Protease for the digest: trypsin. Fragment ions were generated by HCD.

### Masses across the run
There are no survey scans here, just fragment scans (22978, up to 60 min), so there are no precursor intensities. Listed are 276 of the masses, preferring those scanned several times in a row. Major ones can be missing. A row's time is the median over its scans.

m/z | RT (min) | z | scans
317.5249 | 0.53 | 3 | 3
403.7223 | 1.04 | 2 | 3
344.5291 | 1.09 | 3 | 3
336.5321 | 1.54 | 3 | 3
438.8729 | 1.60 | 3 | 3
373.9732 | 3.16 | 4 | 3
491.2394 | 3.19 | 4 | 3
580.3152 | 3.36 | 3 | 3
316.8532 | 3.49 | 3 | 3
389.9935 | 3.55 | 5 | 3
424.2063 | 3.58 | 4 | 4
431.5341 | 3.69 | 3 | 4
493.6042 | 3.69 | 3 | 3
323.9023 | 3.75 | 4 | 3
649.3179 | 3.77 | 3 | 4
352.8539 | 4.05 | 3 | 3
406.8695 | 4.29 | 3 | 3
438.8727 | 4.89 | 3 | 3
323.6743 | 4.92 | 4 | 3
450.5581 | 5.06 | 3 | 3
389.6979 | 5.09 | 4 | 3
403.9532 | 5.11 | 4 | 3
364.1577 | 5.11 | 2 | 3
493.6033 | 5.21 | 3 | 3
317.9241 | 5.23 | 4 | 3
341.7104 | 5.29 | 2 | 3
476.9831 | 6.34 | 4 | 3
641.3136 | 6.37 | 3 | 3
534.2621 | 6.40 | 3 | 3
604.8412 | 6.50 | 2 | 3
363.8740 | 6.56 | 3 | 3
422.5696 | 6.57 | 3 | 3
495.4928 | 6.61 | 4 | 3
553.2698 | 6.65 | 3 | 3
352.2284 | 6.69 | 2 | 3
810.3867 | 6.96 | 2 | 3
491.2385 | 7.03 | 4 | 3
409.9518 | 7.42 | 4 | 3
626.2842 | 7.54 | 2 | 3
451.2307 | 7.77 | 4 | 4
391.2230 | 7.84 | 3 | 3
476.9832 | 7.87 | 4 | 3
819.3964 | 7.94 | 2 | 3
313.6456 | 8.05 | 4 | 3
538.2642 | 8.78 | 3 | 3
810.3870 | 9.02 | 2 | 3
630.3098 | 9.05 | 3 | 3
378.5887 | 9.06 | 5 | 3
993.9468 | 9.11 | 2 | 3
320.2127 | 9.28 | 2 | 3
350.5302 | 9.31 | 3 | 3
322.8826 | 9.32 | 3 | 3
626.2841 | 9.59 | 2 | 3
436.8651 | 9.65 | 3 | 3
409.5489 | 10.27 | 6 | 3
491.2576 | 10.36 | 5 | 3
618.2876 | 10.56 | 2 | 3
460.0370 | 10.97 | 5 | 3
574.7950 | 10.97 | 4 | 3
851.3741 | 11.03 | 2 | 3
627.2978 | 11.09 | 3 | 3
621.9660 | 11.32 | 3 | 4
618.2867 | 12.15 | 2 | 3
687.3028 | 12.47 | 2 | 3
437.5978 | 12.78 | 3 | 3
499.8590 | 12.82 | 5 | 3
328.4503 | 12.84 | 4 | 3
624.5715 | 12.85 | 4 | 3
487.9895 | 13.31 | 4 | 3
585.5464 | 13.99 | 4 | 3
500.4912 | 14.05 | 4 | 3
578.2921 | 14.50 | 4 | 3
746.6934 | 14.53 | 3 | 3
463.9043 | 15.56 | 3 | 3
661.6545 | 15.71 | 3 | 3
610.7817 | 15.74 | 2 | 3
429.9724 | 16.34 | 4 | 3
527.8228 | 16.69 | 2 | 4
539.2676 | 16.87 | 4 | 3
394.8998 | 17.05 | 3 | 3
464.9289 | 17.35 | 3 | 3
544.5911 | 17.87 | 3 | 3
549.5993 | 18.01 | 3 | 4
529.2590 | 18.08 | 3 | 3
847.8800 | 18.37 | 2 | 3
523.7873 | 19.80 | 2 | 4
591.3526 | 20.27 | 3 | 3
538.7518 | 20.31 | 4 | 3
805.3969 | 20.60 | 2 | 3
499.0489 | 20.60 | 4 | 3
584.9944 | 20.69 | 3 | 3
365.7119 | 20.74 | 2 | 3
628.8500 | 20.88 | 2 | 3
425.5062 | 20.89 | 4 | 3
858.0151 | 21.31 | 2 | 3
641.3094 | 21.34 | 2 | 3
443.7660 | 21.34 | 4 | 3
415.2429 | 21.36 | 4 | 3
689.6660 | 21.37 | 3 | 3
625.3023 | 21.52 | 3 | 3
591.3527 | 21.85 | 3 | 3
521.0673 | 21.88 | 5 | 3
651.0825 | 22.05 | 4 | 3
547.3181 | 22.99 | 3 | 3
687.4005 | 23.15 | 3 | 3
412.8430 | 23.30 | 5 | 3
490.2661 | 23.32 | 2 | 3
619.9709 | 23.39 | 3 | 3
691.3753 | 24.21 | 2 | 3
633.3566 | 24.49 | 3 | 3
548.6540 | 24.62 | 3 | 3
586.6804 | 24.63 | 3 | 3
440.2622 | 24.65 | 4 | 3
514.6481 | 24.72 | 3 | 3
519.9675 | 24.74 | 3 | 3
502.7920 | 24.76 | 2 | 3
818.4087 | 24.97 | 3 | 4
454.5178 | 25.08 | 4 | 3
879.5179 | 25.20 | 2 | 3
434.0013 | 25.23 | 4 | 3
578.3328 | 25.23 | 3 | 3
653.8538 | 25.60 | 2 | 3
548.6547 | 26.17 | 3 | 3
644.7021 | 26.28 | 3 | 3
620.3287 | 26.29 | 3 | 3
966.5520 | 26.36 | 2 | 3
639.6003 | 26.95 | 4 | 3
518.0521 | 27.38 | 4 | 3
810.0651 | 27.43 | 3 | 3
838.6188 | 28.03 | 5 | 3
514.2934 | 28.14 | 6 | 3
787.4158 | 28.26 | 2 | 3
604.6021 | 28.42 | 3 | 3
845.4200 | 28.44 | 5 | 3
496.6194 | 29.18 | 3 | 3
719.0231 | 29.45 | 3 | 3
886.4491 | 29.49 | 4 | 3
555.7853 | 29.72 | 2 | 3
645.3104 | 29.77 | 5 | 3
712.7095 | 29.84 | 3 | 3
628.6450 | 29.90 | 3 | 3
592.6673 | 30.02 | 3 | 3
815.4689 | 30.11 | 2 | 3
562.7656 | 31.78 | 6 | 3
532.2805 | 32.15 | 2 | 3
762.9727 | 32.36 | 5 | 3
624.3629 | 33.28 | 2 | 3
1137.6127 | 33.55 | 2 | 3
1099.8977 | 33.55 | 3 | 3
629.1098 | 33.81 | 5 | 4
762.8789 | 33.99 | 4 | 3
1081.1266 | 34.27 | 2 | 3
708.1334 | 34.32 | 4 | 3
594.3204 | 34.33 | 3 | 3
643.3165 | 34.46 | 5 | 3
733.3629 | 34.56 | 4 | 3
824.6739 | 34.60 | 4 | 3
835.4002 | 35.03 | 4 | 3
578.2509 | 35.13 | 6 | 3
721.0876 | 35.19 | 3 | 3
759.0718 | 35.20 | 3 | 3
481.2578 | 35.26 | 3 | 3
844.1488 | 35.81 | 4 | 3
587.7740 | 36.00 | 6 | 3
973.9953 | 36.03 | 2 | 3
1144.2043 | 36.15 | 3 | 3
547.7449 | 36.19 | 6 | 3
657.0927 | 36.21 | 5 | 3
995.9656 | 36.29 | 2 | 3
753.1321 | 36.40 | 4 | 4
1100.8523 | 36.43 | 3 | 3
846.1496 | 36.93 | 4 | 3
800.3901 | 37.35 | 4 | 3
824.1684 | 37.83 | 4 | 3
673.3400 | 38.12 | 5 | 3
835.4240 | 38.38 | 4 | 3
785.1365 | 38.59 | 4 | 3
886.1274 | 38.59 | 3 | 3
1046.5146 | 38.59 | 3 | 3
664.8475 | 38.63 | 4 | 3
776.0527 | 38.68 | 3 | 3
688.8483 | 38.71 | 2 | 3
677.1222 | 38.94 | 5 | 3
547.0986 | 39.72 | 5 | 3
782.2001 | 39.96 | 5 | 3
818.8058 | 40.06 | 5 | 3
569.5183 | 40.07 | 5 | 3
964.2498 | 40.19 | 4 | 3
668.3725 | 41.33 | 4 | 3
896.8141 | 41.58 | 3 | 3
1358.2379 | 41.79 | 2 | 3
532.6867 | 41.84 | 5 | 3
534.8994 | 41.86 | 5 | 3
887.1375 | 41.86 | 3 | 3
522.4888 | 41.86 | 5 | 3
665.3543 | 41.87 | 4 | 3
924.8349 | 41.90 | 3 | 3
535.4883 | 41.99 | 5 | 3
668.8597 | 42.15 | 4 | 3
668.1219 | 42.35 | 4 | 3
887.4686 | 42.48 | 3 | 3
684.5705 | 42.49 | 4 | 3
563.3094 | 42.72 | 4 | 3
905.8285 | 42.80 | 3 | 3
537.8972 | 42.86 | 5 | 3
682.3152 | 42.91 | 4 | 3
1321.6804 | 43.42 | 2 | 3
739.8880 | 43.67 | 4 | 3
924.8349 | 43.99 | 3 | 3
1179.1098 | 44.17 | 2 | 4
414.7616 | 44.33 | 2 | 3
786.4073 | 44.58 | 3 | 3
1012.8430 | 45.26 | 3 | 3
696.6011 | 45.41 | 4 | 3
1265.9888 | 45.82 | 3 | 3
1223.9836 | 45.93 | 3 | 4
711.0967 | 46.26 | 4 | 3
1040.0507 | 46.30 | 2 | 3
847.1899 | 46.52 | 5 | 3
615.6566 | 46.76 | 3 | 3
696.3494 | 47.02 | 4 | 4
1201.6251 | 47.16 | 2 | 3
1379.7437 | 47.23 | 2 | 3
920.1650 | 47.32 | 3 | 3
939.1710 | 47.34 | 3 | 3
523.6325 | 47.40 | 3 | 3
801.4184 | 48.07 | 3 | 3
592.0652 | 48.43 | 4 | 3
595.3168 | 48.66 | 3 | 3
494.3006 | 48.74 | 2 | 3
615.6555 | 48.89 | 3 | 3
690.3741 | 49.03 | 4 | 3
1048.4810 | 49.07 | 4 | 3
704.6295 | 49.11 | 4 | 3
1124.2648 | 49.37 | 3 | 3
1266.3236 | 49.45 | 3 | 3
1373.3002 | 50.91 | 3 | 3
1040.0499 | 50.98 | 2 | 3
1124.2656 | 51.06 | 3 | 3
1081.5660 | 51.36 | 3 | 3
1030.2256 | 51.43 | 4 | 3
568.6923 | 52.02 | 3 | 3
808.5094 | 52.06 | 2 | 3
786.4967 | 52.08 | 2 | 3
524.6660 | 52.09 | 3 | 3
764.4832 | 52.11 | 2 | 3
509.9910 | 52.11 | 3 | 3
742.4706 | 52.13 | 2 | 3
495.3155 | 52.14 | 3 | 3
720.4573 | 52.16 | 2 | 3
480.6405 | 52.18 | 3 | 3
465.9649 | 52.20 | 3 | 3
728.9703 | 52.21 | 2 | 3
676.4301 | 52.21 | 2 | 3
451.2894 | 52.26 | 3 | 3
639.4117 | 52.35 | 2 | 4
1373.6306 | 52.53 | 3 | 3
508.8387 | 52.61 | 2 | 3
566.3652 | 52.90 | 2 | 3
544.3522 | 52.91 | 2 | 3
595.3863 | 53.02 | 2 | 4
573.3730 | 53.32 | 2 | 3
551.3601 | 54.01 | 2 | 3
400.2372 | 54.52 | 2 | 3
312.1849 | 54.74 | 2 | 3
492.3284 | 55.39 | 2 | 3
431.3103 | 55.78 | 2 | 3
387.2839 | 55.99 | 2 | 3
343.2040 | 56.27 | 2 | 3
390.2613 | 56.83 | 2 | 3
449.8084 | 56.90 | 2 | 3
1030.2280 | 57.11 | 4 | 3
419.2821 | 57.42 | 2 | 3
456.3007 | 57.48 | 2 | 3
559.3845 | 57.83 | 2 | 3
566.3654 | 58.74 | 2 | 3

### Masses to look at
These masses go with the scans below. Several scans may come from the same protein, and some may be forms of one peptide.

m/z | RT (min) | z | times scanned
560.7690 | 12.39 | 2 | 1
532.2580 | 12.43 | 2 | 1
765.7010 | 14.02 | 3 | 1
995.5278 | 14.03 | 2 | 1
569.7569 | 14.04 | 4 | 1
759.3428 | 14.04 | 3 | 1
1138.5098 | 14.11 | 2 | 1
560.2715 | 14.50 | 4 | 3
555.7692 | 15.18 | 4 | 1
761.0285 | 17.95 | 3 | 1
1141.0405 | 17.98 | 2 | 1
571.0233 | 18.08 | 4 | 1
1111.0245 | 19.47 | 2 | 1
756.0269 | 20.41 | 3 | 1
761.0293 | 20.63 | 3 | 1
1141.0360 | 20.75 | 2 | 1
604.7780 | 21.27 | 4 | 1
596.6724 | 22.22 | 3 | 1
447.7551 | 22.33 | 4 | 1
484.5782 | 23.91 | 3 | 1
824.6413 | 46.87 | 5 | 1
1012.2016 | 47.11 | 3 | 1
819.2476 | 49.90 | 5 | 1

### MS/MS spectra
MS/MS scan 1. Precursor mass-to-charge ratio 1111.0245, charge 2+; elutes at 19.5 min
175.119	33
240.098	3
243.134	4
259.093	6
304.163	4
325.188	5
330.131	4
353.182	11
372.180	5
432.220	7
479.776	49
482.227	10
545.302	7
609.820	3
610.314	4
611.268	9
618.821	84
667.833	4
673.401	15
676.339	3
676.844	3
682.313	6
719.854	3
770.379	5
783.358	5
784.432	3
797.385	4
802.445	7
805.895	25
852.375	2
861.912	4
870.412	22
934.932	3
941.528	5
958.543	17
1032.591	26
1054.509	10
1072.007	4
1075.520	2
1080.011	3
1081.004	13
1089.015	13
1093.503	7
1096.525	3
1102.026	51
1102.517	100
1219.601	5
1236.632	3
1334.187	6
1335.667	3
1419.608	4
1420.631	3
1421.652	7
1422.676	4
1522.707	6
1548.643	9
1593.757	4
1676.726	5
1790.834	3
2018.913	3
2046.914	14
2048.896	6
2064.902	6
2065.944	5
Best match: (pyro)-QQIEEATSDYDREKLQER
P(correct): 99%
Peak assignments: y1 175.119, y2 304.163, y3 432.220, y4 545.302, y5 673.401, y6 802.445, y7 958.543, y9 1236.632, y9 2+ 618.821, y10 2+ 676.339, y11 2+ 719.854, y12 2+ 770.379, y13 2+ 805.895, y14 2+ 870.412, y15 2+ 934.932, b2 240.098, b3 353.182, b4 482.227, b5 611.268, b6 682.313, b7 783.358, b12 1419.608, b13 1548.643, b14 1676.726, b17 2046.914, y6-H2O 784.432, y7-NH3 941.528, y9-NH3 1219.601, y9-H2O 2+ 609.820, y9-NH3 2+ 610.314, y10-NH3 2+ 667.833, y11-NH3 1421.652, y12-NH3 1522.707, y13-NH3 1593.757, y13-NH3 2+ 797.385, y14-NH3 2+ 861.912, b8-H2O 852.375, a3 325.188, parent-H2O 2+ 1102.026, parent-NH3 2+ 1102.517, int. IE 243.134, int. EE 259.093, int. EEA 330.131, int. IEE 372.180, y10 2+ isotope 676.844

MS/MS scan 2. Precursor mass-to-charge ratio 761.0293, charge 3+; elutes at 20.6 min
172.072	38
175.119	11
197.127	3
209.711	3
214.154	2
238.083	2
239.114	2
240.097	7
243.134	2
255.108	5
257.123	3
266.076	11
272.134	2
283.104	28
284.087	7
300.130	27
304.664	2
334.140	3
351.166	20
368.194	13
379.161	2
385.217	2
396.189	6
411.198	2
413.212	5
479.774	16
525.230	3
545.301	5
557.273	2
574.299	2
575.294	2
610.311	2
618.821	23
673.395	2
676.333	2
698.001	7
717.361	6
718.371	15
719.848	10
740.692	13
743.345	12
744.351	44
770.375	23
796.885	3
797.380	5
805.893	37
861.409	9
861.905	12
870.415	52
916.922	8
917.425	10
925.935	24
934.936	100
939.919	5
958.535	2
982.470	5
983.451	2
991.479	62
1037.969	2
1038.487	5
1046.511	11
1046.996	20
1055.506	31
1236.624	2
Compared with scan 1, the neutral mass is about 60.03 Da heavier. Recurring here: that scan's y9, y9 2+, y10 2+, y11 2+, y12 2+, y13 2+, y14 2+ and y15 2+. Shifted by that mass: that scan's b2 to 300.130, b3 to 413.212.
Best match: (carb)-QQIEEATSDYDREKLQER
P(correct): 85%
Other contenders: anything else, 15%
Peak assignments: y1 175.119, y4 545.301, y5 673.395, y7 958.535, y7 2+ 479.774, y9 1236.624, y9 2+ 618.821, y10 2+ 676.333, y11 2+ 719.848, y12 2+ 770.375, y13 2+ 805.893, y14 2+ 870.415, y15 2+ 934.936, y16 2+ 991.479, y17 2+ 1055.506, b1 172.072, b2 300.130, b3 413.212, y9-NH3 2+ 610.311, y13-H2O 2+ 796.885, y13-NH3 2+ 797.380, y14-H2O 2+ 861.409, y14-NH3 2+ 861.905, y15-H2O 2+ 925.935, y16-H2O 2+ 982.470, y17-H2O 2+ 1046.511, y17-NH3 2+ 1046.996, b2-NH3 283.104, b3-NH3 396.189, b4-NH3 525.230, b15-NH3 2+ 916.922, a2 272.134, a3 385.217, int. IE 243.134, b15-NH3 2+ isotope 917.425

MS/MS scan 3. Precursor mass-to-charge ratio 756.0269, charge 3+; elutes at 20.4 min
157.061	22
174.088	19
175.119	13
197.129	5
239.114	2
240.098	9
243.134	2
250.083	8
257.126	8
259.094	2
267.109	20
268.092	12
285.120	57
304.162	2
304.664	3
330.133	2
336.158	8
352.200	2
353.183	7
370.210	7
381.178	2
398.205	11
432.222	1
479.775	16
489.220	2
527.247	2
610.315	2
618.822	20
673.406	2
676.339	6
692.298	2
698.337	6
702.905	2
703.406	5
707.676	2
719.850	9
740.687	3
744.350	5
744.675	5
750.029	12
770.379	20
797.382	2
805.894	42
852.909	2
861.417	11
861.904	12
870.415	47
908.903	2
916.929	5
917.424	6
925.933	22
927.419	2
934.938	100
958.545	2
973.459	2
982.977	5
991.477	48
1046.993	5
Compared with scan 2, this peptide measures about 15.01 Da lighter. Recurring here: scan 2's y9 2+, y10 2+, y11 2+, y12 2+, y13 2+, y14 2+, y15 2+ and y16 2+. Moved by the same mass: scan 2's b1 to 157.061, b2 to 285.120, b3 to 398.205.
Best match: (fo)-QQIEEATSDYDREKLQER
P(correct): 90%
Peak assignments: y1 175.119, y2 304.162, y3 432.222, y5 673.406, y7 958.545, y7 2+ 479.775, y9 2+ 618.822, y10 2+ 676.339, y11 2+ 719.850, y12 2+ 770.379, y13 2+ 805.894, y14 2+ 870.415, y15 2+ 934.938, y16 2+ 991.477, b1 157.061, b2 285.120, b3 398.205, b4 527.247, y13-NH3 2+ 797.382, y14-H2O 2+ 861.417, y14-NH3 2+ 861.904, y15-H2O 2+ 925.933, y17-NH3 2+ 1046.993, b2-H2O 267.109, b2-NH3 268.092, b3-NH3 381.178, a2 257.126, a3 370.210, parent-H2O 3+ 750.029, int. IE 243.134, int. EE 259.094, int. EEA 330.133

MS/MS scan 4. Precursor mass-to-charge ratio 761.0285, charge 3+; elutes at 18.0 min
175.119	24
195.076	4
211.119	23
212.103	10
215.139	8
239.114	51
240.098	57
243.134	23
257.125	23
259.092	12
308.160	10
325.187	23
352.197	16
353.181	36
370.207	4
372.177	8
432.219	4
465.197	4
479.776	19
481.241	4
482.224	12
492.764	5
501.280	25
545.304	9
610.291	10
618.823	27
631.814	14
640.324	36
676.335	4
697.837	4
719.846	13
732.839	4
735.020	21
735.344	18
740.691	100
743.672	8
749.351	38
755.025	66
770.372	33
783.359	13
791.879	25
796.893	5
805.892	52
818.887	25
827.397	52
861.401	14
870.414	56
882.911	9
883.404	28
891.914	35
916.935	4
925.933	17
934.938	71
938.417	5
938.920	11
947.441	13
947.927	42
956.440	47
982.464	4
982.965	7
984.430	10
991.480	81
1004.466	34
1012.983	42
Compared with scan 1, this peptide measures about 60.03 Da heavier. Recurring here: scan 1's y1, y3 and y4.
Best match: QQIEEATSDYDREK(carb)LQER
P(correct): 75%
Other contenders: anything else, 25%
Peak assignments: y1 175.119, y3 432.219, y4 545.304, y7 2+ 501.280, y9 2+ 640.324, y10 2+ 697.837, y12 2+ 791.879, y13 2+ 827.397, y14 2+ 891.914, y15 2+ 956.440, y16 2+ 1012.983, b2 257.125, b3 370.207, y7-NH3 2+ 492.764, y9-NH3 2+ 631.814, y11-NH3 2+ 732.839, y13-NH3 2+ 818.887, y14-H2O 2+ 882.911, y14-NH3 2+ 883.404, y15-H2O 2+ 947.441, y15-NH3 2+ 947.927, y16-NH3 2+ 1004.466, b2-H2O 239.114, b2-NH3 240.098, b3-H2O 352.197, b3-NH3 353.181, b4-H2O 481.241, b4-NH3 482.224, b5-H2O 610.291, b7-NH3 783.359, b9-H2O 984.430, parent-H2O 3+ 755.025, int. IE-CO 215.139, int. IE 243.134, int. EE 259.092, int. IEE 372.177

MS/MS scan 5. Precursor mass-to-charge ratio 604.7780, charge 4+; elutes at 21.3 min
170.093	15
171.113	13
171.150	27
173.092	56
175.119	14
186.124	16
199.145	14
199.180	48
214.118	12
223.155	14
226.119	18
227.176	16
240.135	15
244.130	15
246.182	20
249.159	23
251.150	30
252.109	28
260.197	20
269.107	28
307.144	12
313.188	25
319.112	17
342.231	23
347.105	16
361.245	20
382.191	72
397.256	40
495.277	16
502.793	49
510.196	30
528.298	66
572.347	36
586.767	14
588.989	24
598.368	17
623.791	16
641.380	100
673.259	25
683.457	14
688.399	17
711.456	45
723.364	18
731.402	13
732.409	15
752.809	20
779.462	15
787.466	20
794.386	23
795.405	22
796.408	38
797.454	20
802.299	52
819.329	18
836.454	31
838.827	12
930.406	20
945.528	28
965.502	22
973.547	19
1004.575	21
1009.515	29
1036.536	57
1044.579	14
Best match: HNEEYEKIEGC(cam)DDGVIMHLK
P(correct): 99%
Peak assignments: y2 260.197, y3 397.256, y4 528.298, y5 641.380, b2 252.109, b4 510.196, b5 673.259, b6 802.299, b7 930.406, b9 2+ 586.767, b12 2+ 752.809, b14 2+ 838.827, y9-H2O 1009.515, int. EGC(cam) 347.105, int. IMH 382.191, int. IMHL 495.277

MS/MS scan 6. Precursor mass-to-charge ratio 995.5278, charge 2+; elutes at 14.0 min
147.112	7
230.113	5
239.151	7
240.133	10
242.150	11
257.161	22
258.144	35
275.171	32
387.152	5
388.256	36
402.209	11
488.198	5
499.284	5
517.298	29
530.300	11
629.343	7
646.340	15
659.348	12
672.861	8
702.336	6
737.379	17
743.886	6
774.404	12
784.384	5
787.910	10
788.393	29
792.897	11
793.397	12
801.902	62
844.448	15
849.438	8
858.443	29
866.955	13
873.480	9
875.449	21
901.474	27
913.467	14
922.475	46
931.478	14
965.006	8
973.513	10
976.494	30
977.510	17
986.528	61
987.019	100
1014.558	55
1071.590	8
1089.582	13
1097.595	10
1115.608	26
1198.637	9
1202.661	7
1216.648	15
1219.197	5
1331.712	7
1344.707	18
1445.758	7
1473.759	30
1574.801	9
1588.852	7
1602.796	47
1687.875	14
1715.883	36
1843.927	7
Best match: SGTRKEELLTTQEELQK
P(correct): 99%
Peak assignments: y1 147.112, y2 275.171, y3 388.256, y4 517.298, y5 646.340, y6 774.404, y7 875.449, y8 976.494, y9 1089.582, y10 1202.661, y11 1331.712, y13 1588.852, b4 402.209, b5 530.300, b6 659.348, b7 788.393, b8 901.474, b9 1014.558, b10 1115.608, b11 1216.648, b12 1344.707, b12 2+ 672.861, b13 1473.759, b13 2+ 737.379, b14 1602.796, b14 2+ 801.902, b15 1715.883, b15 2+ 858.443, b16 1843.927, b16 2+ 922.475, y2-H2O 257.161, y2-NH3 258.144, y4-H2O 499.284, b10-H2O 1097.595, b11-H2O 1198.637, b14-H2O 2+ 792.897, b14-NH3 2+ 793.397, b15-H2O 2+ 849.438, b16-H2O 2+ 913.467, a8 873.480, a13 1445.758, a14 1574.801, parent-H2O 2+ 986.528, parent-NH3 2+ 987.019, int. TQ 230.113, int. LQ 242.150, int. QEE 387.152, int. TQEE 488.198

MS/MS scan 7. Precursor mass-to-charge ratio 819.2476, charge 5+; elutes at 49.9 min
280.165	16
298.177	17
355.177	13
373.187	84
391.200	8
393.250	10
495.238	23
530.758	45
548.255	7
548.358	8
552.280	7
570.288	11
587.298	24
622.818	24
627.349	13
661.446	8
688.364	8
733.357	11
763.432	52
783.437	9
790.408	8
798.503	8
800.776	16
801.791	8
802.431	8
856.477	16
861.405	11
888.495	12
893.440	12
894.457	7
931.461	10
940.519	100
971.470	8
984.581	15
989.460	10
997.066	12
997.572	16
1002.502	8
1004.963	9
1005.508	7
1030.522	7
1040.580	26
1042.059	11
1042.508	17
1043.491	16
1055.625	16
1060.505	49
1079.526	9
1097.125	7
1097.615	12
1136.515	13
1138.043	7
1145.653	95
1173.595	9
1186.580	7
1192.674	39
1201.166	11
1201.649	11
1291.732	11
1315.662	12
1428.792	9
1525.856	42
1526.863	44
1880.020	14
Best match: EIAQQYQQALAALPFQPLSLPAWPHVHAWHLFIIR with an M+2 precursor
P(correct): 98%
Peak assignments: y4 548.358, y5 661.446, y6 798.503, y7 984.581, y8 1055.625, y9 1192.674, y10 1291.732, y11 1428.792, y12 1525.856, y12 2+ 763.432, y13 2+ 856.477, y15 1880.020, y15 2+ 940.519, y15 3+ 627.349, y16 2+ 997.066, y17 2+ 1040.580, y18 2+ 1097.125, y19 2+ 1145.653, b5 570.288, b6 733.357, b7 861.405, b8 989.460, b9 1060.505, b10 1173.595, b12 1315.662, y20-NH3 2+ 1201.166, b5-H2O 552.280, b8-H2O 971.470, b9-H2O 1042.508, b9-NH3 1043.491, int. PLS-H2O 280.165, int. PLS 298.177, int. PAW 355.177, int. PFQ 373.187, int. PAWPHV 688.364, y16 2+ isotope 997.572, y12 isotope 1526.863

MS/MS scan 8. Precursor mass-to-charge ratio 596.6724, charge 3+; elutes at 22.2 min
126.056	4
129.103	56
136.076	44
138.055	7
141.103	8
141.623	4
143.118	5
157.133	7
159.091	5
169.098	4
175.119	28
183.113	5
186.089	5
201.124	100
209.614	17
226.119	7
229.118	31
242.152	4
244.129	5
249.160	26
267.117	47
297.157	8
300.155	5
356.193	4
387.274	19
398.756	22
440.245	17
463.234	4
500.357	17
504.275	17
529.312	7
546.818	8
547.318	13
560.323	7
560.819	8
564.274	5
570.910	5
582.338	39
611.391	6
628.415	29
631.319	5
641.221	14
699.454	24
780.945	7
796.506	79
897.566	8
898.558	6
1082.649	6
Best match: DLADKYGKTPAQIVIR
P(correct): 99%
Peak assignments: y1 175.119, y3 387.274, y4 500.357, y5 628.415, y6 699.454, y7 796.506, y7 2+ 398.756, y8 897.566, b2 229.118, b3 300.155, y5-NH3 611.391, a2 201.124, int. PA-CO 141.103, int. PA 169.098, int. QI 242.152, int. DK 244.129, int. PAQ 297.157, Y immonium 136.076

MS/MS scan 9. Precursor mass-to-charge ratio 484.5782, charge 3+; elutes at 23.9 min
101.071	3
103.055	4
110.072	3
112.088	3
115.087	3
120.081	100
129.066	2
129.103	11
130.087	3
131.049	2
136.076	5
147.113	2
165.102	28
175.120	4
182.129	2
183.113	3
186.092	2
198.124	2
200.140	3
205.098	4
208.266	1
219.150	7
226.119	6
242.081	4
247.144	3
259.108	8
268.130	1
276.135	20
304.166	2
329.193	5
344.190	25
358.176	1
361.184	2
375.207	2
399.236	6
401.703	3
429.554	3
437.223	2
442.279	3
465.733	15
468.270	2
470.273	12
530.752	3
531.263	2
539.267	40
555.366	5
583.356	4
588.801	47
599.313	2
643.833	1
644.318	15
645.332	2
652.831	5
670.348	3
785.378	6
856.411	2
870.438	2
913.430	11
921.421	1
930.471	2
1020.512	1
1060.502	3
Best match: FQVFGADAMRGPR
P(correct): 99%
Peak assignments: y1 175.120, y3 329.193, y3 2+ 165.102, y6 2+ 344.190, y7 2+ 401.703, y8 2+ 437.223, y9 2+ 465.733, y10 2+ 539.267, y11 2+ 588.801, y12 2+ 652.831, b2 276.135, b3 375.207, y4-NH3 468.270, y5-NH3 599.313, y6-NH3 670.348, y7-NH3 785.378, y8-NH3 856.411, y9-NH3 913.430, y10-NH3 1060.502, y10-NH3 2+ 530.752, y12-NH3 2+ 644.318, b2-NH3 259.108, b3-NH3 358.176, int. GA 129.066, int. FG 205.098, int. VF-CO 219.150, int. VF 247.144, int. VFG 304.166, Q immonium 101.071, R-NH3 immonium 112.088, F immonium 120.081

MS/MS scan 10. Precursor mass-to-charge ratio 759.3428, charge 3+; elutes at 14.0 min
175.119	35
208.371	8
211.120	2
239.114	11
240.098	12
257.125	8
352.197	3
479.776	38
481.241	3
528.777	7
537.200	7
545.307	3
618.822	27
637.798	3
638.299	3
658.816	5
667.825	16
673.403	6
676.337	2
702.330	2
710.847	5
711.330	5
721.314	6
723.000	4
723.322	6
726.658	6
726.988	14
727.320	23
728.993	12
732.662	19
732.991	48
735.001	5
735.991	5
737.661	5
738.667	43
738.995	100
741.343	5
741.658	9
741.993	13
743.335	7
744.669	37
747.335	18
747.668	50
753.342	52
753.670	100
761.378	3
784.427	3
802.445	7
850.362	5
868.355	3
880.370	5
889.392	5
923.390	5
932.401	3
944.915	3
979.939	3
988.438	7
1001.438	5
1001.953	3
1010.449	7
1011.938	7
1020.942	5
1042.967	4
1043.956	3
Compared with scan 2, this peptide measures about 5.06 Da lighter. Recurring here: scan 2's y1, y4, y5, y7 2+, y9 2+ and y10 2+.
Best match: QQIEEATSDYDREKLQER, carrying a calcium ion in place of two protons (+37.947 Da) at an undetermined site
P(correct): 90%
Peak assignments: y1 175.119, y4 545.307, y5 673.403, y6 802.445, y7 2+ 479.776, y9 2+ 618.822, y10 2+ 676.337, y14 2+ 889.392, y16 2+ 1010.449, b2 257.125, y6-H2O 784.427, y8-NH3 2+ 528.777, y10-NH3 2+ 667.825, y11-H2O 2+ 710.847, y12-H2O 2+ 761.378, y15-H2O 2+ 944.915, y16-H2O 2+ 1001.438, b2-H2O 239.114, b2-NH3 240.098, b3-H2O 352.197, b4-H2O 481.241, parent-H2O 3+ 753.342, parent-NH3 3+ 753.670

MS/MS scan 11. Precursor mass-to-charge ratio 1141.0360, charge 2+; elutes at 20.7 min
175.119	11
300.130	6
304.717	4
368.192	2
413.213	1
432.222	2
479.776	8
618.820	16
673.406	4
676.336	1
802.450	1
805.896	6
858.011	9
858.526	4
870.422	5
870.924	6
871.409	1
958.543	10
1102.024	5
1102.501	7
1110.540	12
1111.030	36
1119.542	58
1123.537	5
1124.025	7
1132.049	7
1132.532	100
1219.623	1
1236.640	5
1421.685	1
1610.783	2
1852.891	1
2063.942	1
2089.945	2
The same neutral mass as scan 2, at another charge and at about the same time. Recurring here: scan 2's y1, y5, y7, y9, y9 2+, y10 2+, y13 2+ and y14 2+.
Best match: (carb)-QQIEEATSDYDREKLQER
P(correct): 85%
Other contenders: anything else, 15%
Peak assignments: y1 175.119, y3 432.222, y5 673.406, y6 802.450, y7 958.543, y9 1236.640, y9 2+ 618.820, y10 2+ 676.336, y13 1610.783, y13 2+ 805.896, y14 2+ 870.422, b2 300.130, b3 413.213, y9-NH3 1219.623, y11-NH3 1421.685, b17-NH3 2089.945, parent-H2O 2+ 1132.049, parent-NH3 2+ 1132.532, y14 2+ isotope 870.924

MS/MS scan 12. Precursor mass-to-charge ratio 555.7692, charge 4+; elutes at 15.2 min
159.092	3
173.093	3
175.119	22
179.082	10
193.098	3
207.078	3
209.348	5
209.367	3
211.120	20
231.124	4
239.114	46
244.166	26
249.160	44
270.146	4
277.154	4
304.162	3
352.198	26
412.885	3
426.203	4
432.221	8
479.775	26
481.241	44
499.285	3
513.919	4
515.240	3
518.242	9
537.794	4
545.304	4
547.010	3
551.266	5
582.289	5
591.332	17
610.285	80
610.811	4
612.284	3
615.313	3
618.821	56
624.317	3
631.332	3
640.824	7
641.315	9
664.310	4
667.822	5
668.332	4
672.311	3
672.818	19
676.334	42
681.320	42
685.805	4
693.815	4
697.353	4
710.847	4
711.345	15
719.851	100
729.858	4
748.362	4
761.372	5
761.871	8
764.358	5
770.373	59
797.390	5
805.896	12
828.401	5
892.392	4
Against scan 1, the neutral mass is about 0.99 Da lighter. The peaks in common include scan 1's y2, y3, y4, y9 2+, y10 2+, y11 2+, y12 2+ and y13 2+. Moved by the same mass: that scan's b5 to 610.285, b6 to 681.320.
Best match: QQIEE(-h2o)ATSDYDREKLQER
P(correct): 50%
Other contenders: QQIE(-h2o)EATSDYDREKLQER, 30%; QQIEEAT(-h2o)SDYDREKLQER, 5%; anything else, 15%
Too few site-determining ions to place the modification firmly.
Peak assignments (first sequence): y1 175.119, y2 304.162, y3 432.221, y4 545.304, y7 2+ 479.775, y9 2+ 618.821, y9 3+ 412.885, y10 2+ 676.334, y11 2+ 719.851, y12 2+ 770.373, y12 3+ 513.919, y13 2+ 805.896, b5 610.285, b6 681.320, y10-NH3 2+ 667.822, y11-H2O 2+ 710.847, y12-H2O 2+ 761.372, b2-H2O 239.114, b3-H2O 352.198, b4-H2O 481.241, b7-H2O 764.358, a5 582.289, parent-H2O 4+ 551.266, int. AT 173.093, int. EKLQ 499.285, y12-H2O 2+ isotope 761.871

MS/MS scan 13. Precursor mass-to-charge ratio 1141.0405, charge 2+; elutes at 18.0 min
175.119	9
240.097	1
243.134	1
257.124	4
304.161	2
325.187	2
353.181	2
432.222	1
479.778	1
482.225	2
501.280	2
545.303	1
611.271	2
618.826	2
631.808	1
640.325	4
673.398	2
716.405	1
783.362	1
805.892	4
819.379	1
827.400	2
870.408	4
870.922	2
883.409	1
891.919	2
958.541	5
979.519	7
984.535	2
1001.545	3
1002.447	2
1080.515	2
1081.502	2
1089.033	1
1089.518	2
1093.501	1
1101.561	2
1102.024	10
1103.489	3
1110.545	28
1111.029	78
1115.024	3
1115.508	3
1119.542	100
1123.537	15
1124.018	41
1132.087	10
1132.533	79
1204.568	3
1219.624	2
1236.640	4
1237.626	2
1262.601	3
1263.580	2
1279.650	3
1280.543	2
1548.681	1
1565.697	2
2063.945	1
Compared with scan 10, the neutral mass is about 5.06 Da heavier. Shared peaks include scan 10's b2, y1 and y4. Moved by the same mass, divided by the ion's charge: scan 10's y14 2+ to 891.919.
Best match: QQIEEATSDYDREK(carb)LQER
P(correct): 75%
Other contenders: anything else, 25%
Peak assignments: y1 175.119, y2 304.161, y3 432.222, y4 545.303, y5 716.405, y7 1001.545, y9 1279.650, y9 2+ 640.325, y13 2+ 827.400, y14 2+ 891.919, b2 257.124, b9 1002.447, b11 1280.543, b13 1565.697, y7-NH3 984.535, y9-NH3 1262.601, y9-NH3 2+ 631.808, y14-NH3 2+ 883.409, b2-NH3 240.097, b3-NH3 353.181, b4-NH3 482.225, b5-NH3 611.271, b7-NH3 783.362, parent-NH3 2+ 1132.533

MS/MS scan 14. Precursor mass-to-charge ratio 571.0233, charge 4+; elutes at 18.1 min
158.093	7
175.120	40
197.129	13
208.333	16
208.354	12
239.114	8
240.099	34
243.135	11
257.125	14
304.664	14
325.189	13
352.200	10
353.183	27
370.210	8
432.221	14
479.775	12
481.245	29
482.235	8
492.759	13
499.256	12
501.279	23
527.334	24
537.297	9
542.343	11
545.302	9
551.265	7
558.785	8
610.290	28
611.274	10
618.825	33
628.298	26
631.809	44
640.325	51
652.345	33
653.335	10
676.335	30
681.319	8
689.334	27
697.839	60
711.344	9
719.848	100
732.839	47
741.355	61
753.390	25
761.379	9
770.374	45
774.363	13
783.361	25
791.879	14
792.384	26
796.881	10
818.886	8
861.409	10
Compared with scan 10, this peptide measures about 5.06 Da heavier. Recurring here: scan 10's b2, y1 and y4.
Best match: QQIEEATSDYDREK(carb)LQER
P(correct): 85%
Other contenders: anything else, 15%
Peak assignments: y1 175.120, y3 432.221, y4 545.302, y7 2+ 501.279, y9 2+ 640.325, y10 2+ 697.839, y11 2+ 741.355, y12 2+ 791.879, b2 257.125, b3 370.210, b4 499.256, b5 628.298, y1-NH3 158.093, y9-NH3 2+ 631.809, y11-NH3 2+ 732.839, y13-NH3 2+ 818.886, b2-H2O 239.114, b2-NH3 240.099, b3-H2O 352.200, b3-NH3 353.183, b4-H2O 481.245, b5-H2O 610.290, b5-NH3 611.274, b6-H2O 681.319, b7-NH3 783.361, int. IE 243.135, y12 2+ isotope 792.384

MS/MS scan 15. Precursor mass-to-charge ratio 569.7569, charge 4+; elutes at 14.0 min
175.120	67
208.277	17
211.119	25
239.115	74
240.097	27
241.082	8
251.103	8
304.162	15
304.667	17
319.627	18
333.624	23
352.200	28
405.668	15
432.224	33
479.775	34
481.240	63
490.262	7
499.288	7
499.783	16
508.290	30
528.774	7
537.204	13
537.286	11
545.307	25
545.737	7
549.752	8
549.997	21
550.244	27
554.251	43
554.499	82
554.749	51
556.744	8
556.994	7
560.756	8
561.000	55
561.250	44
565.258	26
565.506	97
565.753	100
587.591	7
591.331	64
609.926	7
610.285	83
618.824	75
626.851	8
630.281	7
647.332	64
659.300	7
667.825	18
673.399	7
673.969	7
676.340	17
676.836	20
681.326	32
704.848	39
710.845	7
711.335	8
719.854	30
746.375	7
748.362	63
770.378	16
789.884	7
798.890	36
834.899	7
The same neutral mass as scan 10, at another charge and at about the same time. A modification may sit on another residue here, which would move the fragments between the two sites. Recurring here: scan 10's y1, y4, y5, y7 2+, y9 2+ and y10 2+.
Best match: QQIEEATSDYDREKLQER with a calcium ion in place of two protons (+37.947 Da) (unlocalised)
P(correct): 90%
Peak assignments: y1 175.120, y2 304.162, y3 432.224, y4 545.307, y5 673.399, y7 2+ 479.775, y8 2+ 537.286, y9 2+ 618.824, y10 2+ 676.340, y11 2+ 719.854, y12 2+ 770.378, y16 3+ 673.969, b4 537.204, y8-NH3 2+ 528.774, y10-NH3 2+ 667.825, y11-H2O 2+ 710.845, y11-NH3 2+ 711.335, b2-H2O 239.115, b2-NH3 240.097, b3-H2O 352.200, parent-H2O 4+ 565.258, parent-NH3 4+ 565.506, int. EKLQ 499.288, parent-NH3 4+ isotope 565.753, y10 2+ isotope 676.836

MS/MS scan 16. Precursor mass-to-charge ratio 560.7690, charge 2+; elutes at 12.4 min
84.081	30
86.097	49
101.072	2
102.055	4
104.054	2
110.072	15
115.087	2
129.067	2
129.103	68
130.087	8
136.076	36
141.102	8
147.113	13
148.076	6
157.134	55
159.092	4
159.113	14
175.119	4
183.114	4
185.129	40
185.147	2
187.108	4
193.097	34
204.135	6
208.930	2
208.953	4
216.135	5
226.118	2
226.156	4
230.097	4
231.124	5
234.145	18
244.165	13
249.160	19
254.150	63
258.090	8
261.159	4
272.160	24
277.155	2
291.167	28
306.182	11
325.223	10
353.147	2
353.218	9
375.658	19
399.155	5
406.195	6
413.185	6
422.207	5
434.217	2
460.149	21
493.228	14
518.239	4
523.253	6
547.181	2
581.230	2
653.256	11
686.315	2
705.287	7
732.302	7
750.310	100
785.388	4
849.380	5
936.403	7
Best match: ALSVPC(cam)SD(cam)SK
P(correct): 75%
Other contenders: anything else, 25%
Peak assignments: y1 147.113, y2 234.145, y3 406.195, y4 493.228, y5 653.256, y6 750.310, y6 2+ 375.658, y7 849.380, y8 936.403, b2 185.129, b3 272.160, y1-H2O 129.103, y1-NH3 130.087, y2-H2O 216.135, y6-H2O 732.302, b3-H2O 254.150, b4-H2O 353.218, a2 157.134, a3 244.165, int. SV-CO 159.113, int. SV 187.108, int. PC(cam)-CO 230.097, int. PC(cam) 258.090, K-NH3 immonium 84.081, L/I immonium 86.097

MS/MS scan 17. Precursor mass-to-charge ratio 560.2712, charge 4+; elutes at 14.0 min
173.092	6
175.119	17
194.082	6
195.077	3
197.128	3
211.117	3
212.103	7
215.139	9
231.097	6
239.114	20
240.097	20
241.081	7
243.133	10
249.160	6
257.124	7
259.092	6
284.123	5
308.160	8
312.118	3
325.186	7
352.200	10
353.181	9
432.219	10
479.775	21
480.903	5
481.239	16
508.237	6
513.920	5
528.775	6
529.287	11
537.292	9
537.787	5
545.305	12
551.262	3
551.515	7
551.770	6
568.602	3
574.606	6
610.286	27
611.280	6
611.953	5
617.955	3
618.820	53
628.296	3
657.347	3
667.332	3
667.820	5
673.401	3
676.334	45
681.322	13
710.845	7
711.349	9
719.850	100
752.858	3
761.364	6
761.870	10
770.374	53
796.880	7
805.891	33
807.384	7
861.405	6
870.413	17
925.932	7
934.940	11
Against scan 1, this peptide measures about 17.02 Da heavier. Shared peaks include that scan's y5, y9 2+, y10 2+, y11 2+, y12 2+, y13 2+, y14 2+ and y15 2+. Shifted by that mass: scan 1's b2 to 257.124, b5 to 628.296.
Best match: QQIEEATSDYDREKLQER
P(correct): 99%
Peak assignments: y1 175.119, y3 432.219, y4 545.305, y5 673.401, y7 2+ 479.775, y8 2+ 537.292, y9 2+ 618.820, y10 2+ 676.334, y11 2+ 719.850, y12 2+ 770.374, y12 3+ 513.920, y13 2+ 805.891, y14 2+ 870.413, y15 2+ 934.940, b2 257.124, b5 628.296, y8-NH3 2+ 528.775, y10-H2O 2+ 667.332, y10-NH3 2+ 667.820, y11-H2O 2+ 710.845, y12-H2O 2+ 761.364, y13-H2O 2+ 796.880, y14-H2O 2+ 861.405, y15-H2O 2+ 925.932, b2-H2O 239.114, b2-NH3 240.097, b3-H2O 352.200, b3-NH3 353.181, b4-H2O 481.239, b5-H2O 610.286, b6-H2O 681.322, int. AT 173.092, int. IE-CO 215.139, int. EE-CO 231.097, int. EE-H2O 241.081, int. IE 243.133, int. EE 259.092, y11-H2O 2+ isotope 711.349, y12-H2O 2+ isotope 761.870

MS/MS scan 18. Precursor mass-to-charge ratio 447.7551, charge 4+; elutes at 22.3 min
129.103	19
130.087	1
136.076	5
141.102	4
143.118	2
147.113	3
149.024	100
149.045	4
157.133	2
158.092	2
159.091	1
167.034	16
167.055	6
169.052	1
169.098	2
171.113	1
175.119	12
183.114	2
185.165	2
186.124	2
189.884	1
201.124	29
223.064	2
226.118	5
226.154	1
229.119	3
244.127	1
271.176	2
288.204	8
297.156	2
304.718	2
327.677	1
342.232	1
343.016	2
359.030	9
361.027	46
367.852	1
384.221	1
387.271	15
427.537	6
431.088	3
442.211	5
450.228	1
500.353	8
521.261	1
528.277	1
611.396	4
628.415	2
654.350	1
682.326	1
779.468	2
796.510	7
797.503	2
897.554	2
Same neutral mass as scan 8, at another charge and at about the same time. Shared peaks include that scan's b2, y1, y3, y4, y5, y7 and y8.
Best match: DLADKYGKTPAQIVIR
P(correct): 99%
Peak assignments: y1 175.119, y2 288.204, y3 387.271, y4 500.353, y5 628.415, y7 796.510, y8 897.554, b2 229.119, y1-NH3 158.092, y2-NH3 271.176, a2 201.124, int. PAQ 297.156, Y immonium 136.076

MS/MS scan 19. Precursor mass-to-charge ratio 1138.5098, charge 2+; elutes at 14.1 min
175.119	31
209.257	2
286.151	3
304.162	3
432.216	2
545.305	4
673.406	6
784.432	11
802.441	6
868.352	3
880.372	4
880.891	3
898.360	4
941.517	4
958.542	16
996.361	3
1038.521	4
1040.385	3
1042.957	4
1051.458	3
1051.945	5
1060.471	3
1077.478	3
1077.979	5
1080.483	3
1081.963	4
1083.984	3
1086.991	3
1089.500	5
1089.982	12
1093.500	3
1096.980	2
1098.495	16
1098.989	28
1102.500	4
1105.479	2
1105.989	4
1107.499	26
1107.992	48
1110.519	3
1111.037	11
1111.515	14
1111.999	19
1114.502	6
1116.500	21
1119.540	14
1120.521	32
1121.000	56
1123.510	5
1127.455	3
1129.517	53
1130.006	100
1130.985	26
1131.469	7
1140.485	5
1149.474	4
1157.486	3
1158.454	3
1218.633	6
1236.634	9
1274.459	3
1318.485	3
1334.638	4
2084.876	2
Best match: QQIEEATSDYDREKLQER, carrying a calcium ion in place of two protons (+37.947 Da) at an undetermined site
P(correct): 40%
Other contenders: anything else, 60%
Peak assignments: y1 175.119, y2 304.162, y3 432.216, y4 545.305, y5 673.406, y6 802.441, y7 958.542, y9 1236.634, b9 1040.385, b11 1318.485, b17 2+ 1051.458, y2-H2O 286.151, y6-H2O 784.432, y7-NH3 941.517, y9-H2O 1218.633, y10-NH3 1334.638, b17-NH3 2084.876, b17-NH3 2+ 1042.957, parent-H2O 2+ 1129.517, parent-NH3 2+ 1130.006

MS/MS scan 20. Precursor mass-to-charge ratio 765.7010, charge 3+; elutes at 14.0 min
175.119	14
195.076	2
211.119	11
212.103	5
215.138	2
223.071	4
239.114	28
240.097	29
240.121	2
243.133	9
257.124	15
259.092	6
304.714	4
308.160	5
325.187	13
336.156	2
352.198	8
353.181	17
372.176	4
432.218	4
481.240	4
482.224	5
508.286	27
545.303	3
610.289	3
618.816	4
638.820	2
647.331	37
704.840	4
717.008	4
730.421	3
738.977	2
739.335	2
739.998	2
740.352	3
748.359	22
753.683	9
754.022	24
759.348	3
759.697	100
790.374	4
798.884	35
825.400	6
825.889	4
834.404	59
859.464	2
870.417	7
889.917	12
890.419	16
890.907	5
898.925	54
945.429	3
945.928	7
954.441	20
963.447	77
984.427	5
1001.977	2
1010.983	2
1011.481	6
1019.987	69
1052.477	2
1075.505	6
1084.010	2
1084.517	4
Compared with scan 17, the neutral mass is about 57.03 Da heavier. The peaks in common include that scan's b2, y1, y3 and y4. Shifted by that mass, divided by the ion's charge: scan 17's y5 to 730.421, y7 2+ to 508.286, y9 2+ to 647.331, y10 2+ to 704.840, y11 2+ to 748.359.
Best match: QQIEEATSDYDREK(cam)LQER
P(correct): 85%
Other contenders: anything else, 15%
Peak assignments: y1 175.119, y3 432.218, y4 545.303, y5 730.421, y6 859.464, y7 2+ 508.286, y9 2+ 647.331, y10 2+ 704.840, y11 2+ 748.359, y12 2+ 798.884, y13 2+ 834.404, y14 2+ 898.925, y15 2+ 963.447, y16 2+ 1019.987, y17 2+ 1084.010, b2 257.124, y9-NH3 2+ 638.820, y12-NH3 2+ 790.374, y13-H2O 2+ 825.400, y13-NH3 2+ 825.889, y14-H2O 2+ 889.917, y14-NH3 2+ 890.419, y15-H2O 2+ 954.441, y16-H2O 2+ 1010.983, y16-NH3 2+ 1011.481, y17-NH3 2+ 1075.505, b2-H2O 239.114, b2-NH3 240.097, b3-H2O 352.198, b3-NH3 353.181, b4-H2O 481.240, b4-NH3 482.224, b5-H2O 610.289, b9-H2O 984.427, b17-NH3 2+ 1052.477, parent-H2O 3+ 759.697, int. IE-CO 215.138, int. IE 243.133, int. EE 259.092, int. IEE 372.176, y17 2+ isotope 1084.517

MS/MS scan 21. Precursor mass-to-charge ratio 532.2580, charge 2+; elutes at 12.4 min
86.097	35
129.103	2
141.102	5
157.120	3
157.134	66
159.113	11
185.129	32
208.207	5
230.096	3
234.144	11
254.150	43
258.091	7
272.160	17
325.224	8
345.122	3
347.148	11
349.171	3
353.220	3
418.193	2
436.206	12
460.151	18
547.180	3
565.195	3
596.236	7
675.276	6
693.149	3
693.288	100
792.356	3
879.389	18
Best match: ALSVPC(cam)SDSK
P(correct): 99%
Peak assignments: y2 234.144, y3 349.171, y4 436.206, y5 596.236, y6 693.288, y6 2+ 347.148, y7 792.356, y8 879.389, b2 185.129, b3 272.160, y1-H2O 129.103, y4-H2O 418.193, y6-H2O 675.276, b3-H2O 254.150, b4-H2O 353.220, a2 157.134, int. PC(cam)-CO 230.096, int. PC(cam) 258.091, int. PC(cam)S 345.122, int. PC(cam)SD 460.151, int. PC(cam)SDS 547.180, L/I immonium 86.097

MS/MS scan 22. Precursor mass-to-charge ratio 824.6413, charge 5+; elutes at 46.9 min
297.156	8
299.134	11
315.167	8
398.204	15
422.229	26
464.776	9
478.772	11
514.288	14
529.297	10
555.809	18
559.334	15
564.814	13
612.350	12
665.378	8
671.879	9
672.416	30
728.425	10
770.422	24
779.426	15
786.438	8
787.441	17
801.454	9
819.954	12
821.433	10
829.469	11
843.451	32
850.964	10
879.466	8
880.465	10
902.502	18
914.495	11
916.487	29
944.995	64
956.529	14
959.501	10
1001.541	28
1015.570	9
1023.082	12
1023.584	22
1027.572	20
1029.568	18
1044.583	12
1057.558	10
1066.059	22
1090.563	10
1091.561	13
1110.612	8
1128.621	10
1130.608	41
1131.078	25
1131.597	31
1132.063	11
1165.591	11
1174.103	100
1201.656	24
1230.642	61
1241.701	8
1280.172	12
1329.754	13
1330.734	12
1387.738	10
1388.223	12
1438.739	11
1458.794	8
Best match: none found

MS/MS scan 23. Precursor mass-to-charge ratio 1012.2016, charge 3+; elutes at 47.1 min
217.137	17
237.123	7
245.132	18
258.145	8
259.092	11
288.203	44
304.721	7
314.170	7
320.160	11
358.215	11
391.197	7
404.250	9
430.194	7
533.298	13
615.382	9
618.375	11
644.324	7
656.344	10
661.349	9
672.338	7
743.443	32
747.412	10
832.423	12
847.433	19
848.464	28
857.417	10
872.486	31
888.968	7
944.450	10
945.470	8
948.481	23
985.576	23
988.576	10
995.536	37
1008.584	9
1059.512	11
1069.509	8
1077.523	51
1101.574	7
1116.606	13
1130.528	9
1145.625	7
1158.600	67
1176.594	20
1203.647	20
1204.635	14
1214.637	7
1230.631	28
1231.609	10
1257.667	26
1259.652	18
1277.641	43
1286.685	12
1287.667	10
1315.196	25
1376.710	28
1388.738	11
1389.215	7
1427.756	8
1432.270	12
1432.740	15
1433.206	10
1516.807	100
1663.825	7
Best match: GLSFGGSLIRPEATGYGLVYFTEAMLKR with an M+1 precursor
P(correct): 98%
Peak assignments: y5 618.375, y6 747.412, y7 848.464, y8 995.536, y9 1158.600, y10 1257.667, y12 1427.756, y19 2+ 1101.574, y23 2+ 1286.685, y24 2+ 1315.196, y25 2+ 1388.738, b3 258.145, b12 1214.637, b17 1663.825, b17 2+ 832.423, b18 2+ 888.968, int. GYGL 391.197

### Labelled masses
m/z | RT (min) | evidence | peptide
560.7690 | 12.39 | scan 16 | ALSVPC(cam)SD(cam)SK (uncertain)
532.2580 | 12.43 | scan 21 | ALSVPC(cam)SDSK
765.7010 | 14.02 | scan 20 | QQIEEATSDYDREK(cam)LQER
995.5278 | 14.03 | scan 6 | SGTRKEELLTTQEELQK
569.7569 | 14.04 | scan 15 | QQIEEATSDYDREKLQER, carrying a calcium ion in place of two protons (+37.947 Da) at an undetermined site
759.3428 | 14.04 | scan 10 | QQIEEATSDYDREKLQER plus a calcium ion in place of two protons (+37.947 Da), site not determined
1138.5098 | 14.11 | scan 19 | QQIEEATSDYDREKLQER + a calcium ion in place of two protons (+37.947 Da) (site open) (only a guess)
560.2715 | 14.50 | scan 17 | QQIEEATSDYDREKLQER
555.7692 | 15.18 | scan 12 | QQIEE(-h2o)ATSDYDREKLQER (site uncertain)
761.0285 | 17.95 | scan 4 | QQIEEATSDYDREK(carb)LQER (uncertain)
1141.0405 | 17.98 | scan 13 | QQIEEATSDYDREK(carb)LQER (uncertain)
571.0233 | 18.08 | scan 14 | QQIEEATSDYDREK(carb)LQER
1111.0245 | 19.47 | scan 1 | (pyro)-QQIEEATSDYDREKLQER
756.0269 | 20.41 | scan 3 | (fo)-QQIEEATSDYDREKLQER
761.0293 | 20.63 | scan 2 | (carb)-QQIEEATSDYDREKLQER
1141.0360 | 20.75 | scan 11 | (carb)-QQIEEATSDYDREKLQER
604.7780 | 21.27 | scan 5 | HNEEYEKIEGC(cam)DDGVIMHLK
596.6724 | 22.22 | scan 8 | DLADKYGKTPAQIVIR
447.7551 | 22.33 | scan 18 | DLADKYGKTPAQIVIR
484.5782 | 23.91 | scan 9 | FQVFGADAMRGPR
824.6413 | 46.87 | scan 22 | unlabelled
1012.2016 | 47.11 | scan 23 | GLSFGGSLIRPEATGYGLVYFTEAMLKR with an M+1 precursor
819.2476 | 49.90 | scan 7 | EIAQQYQQALAALPFQPLSLPAWPHVHAWHLFIIR with an M+2 precursor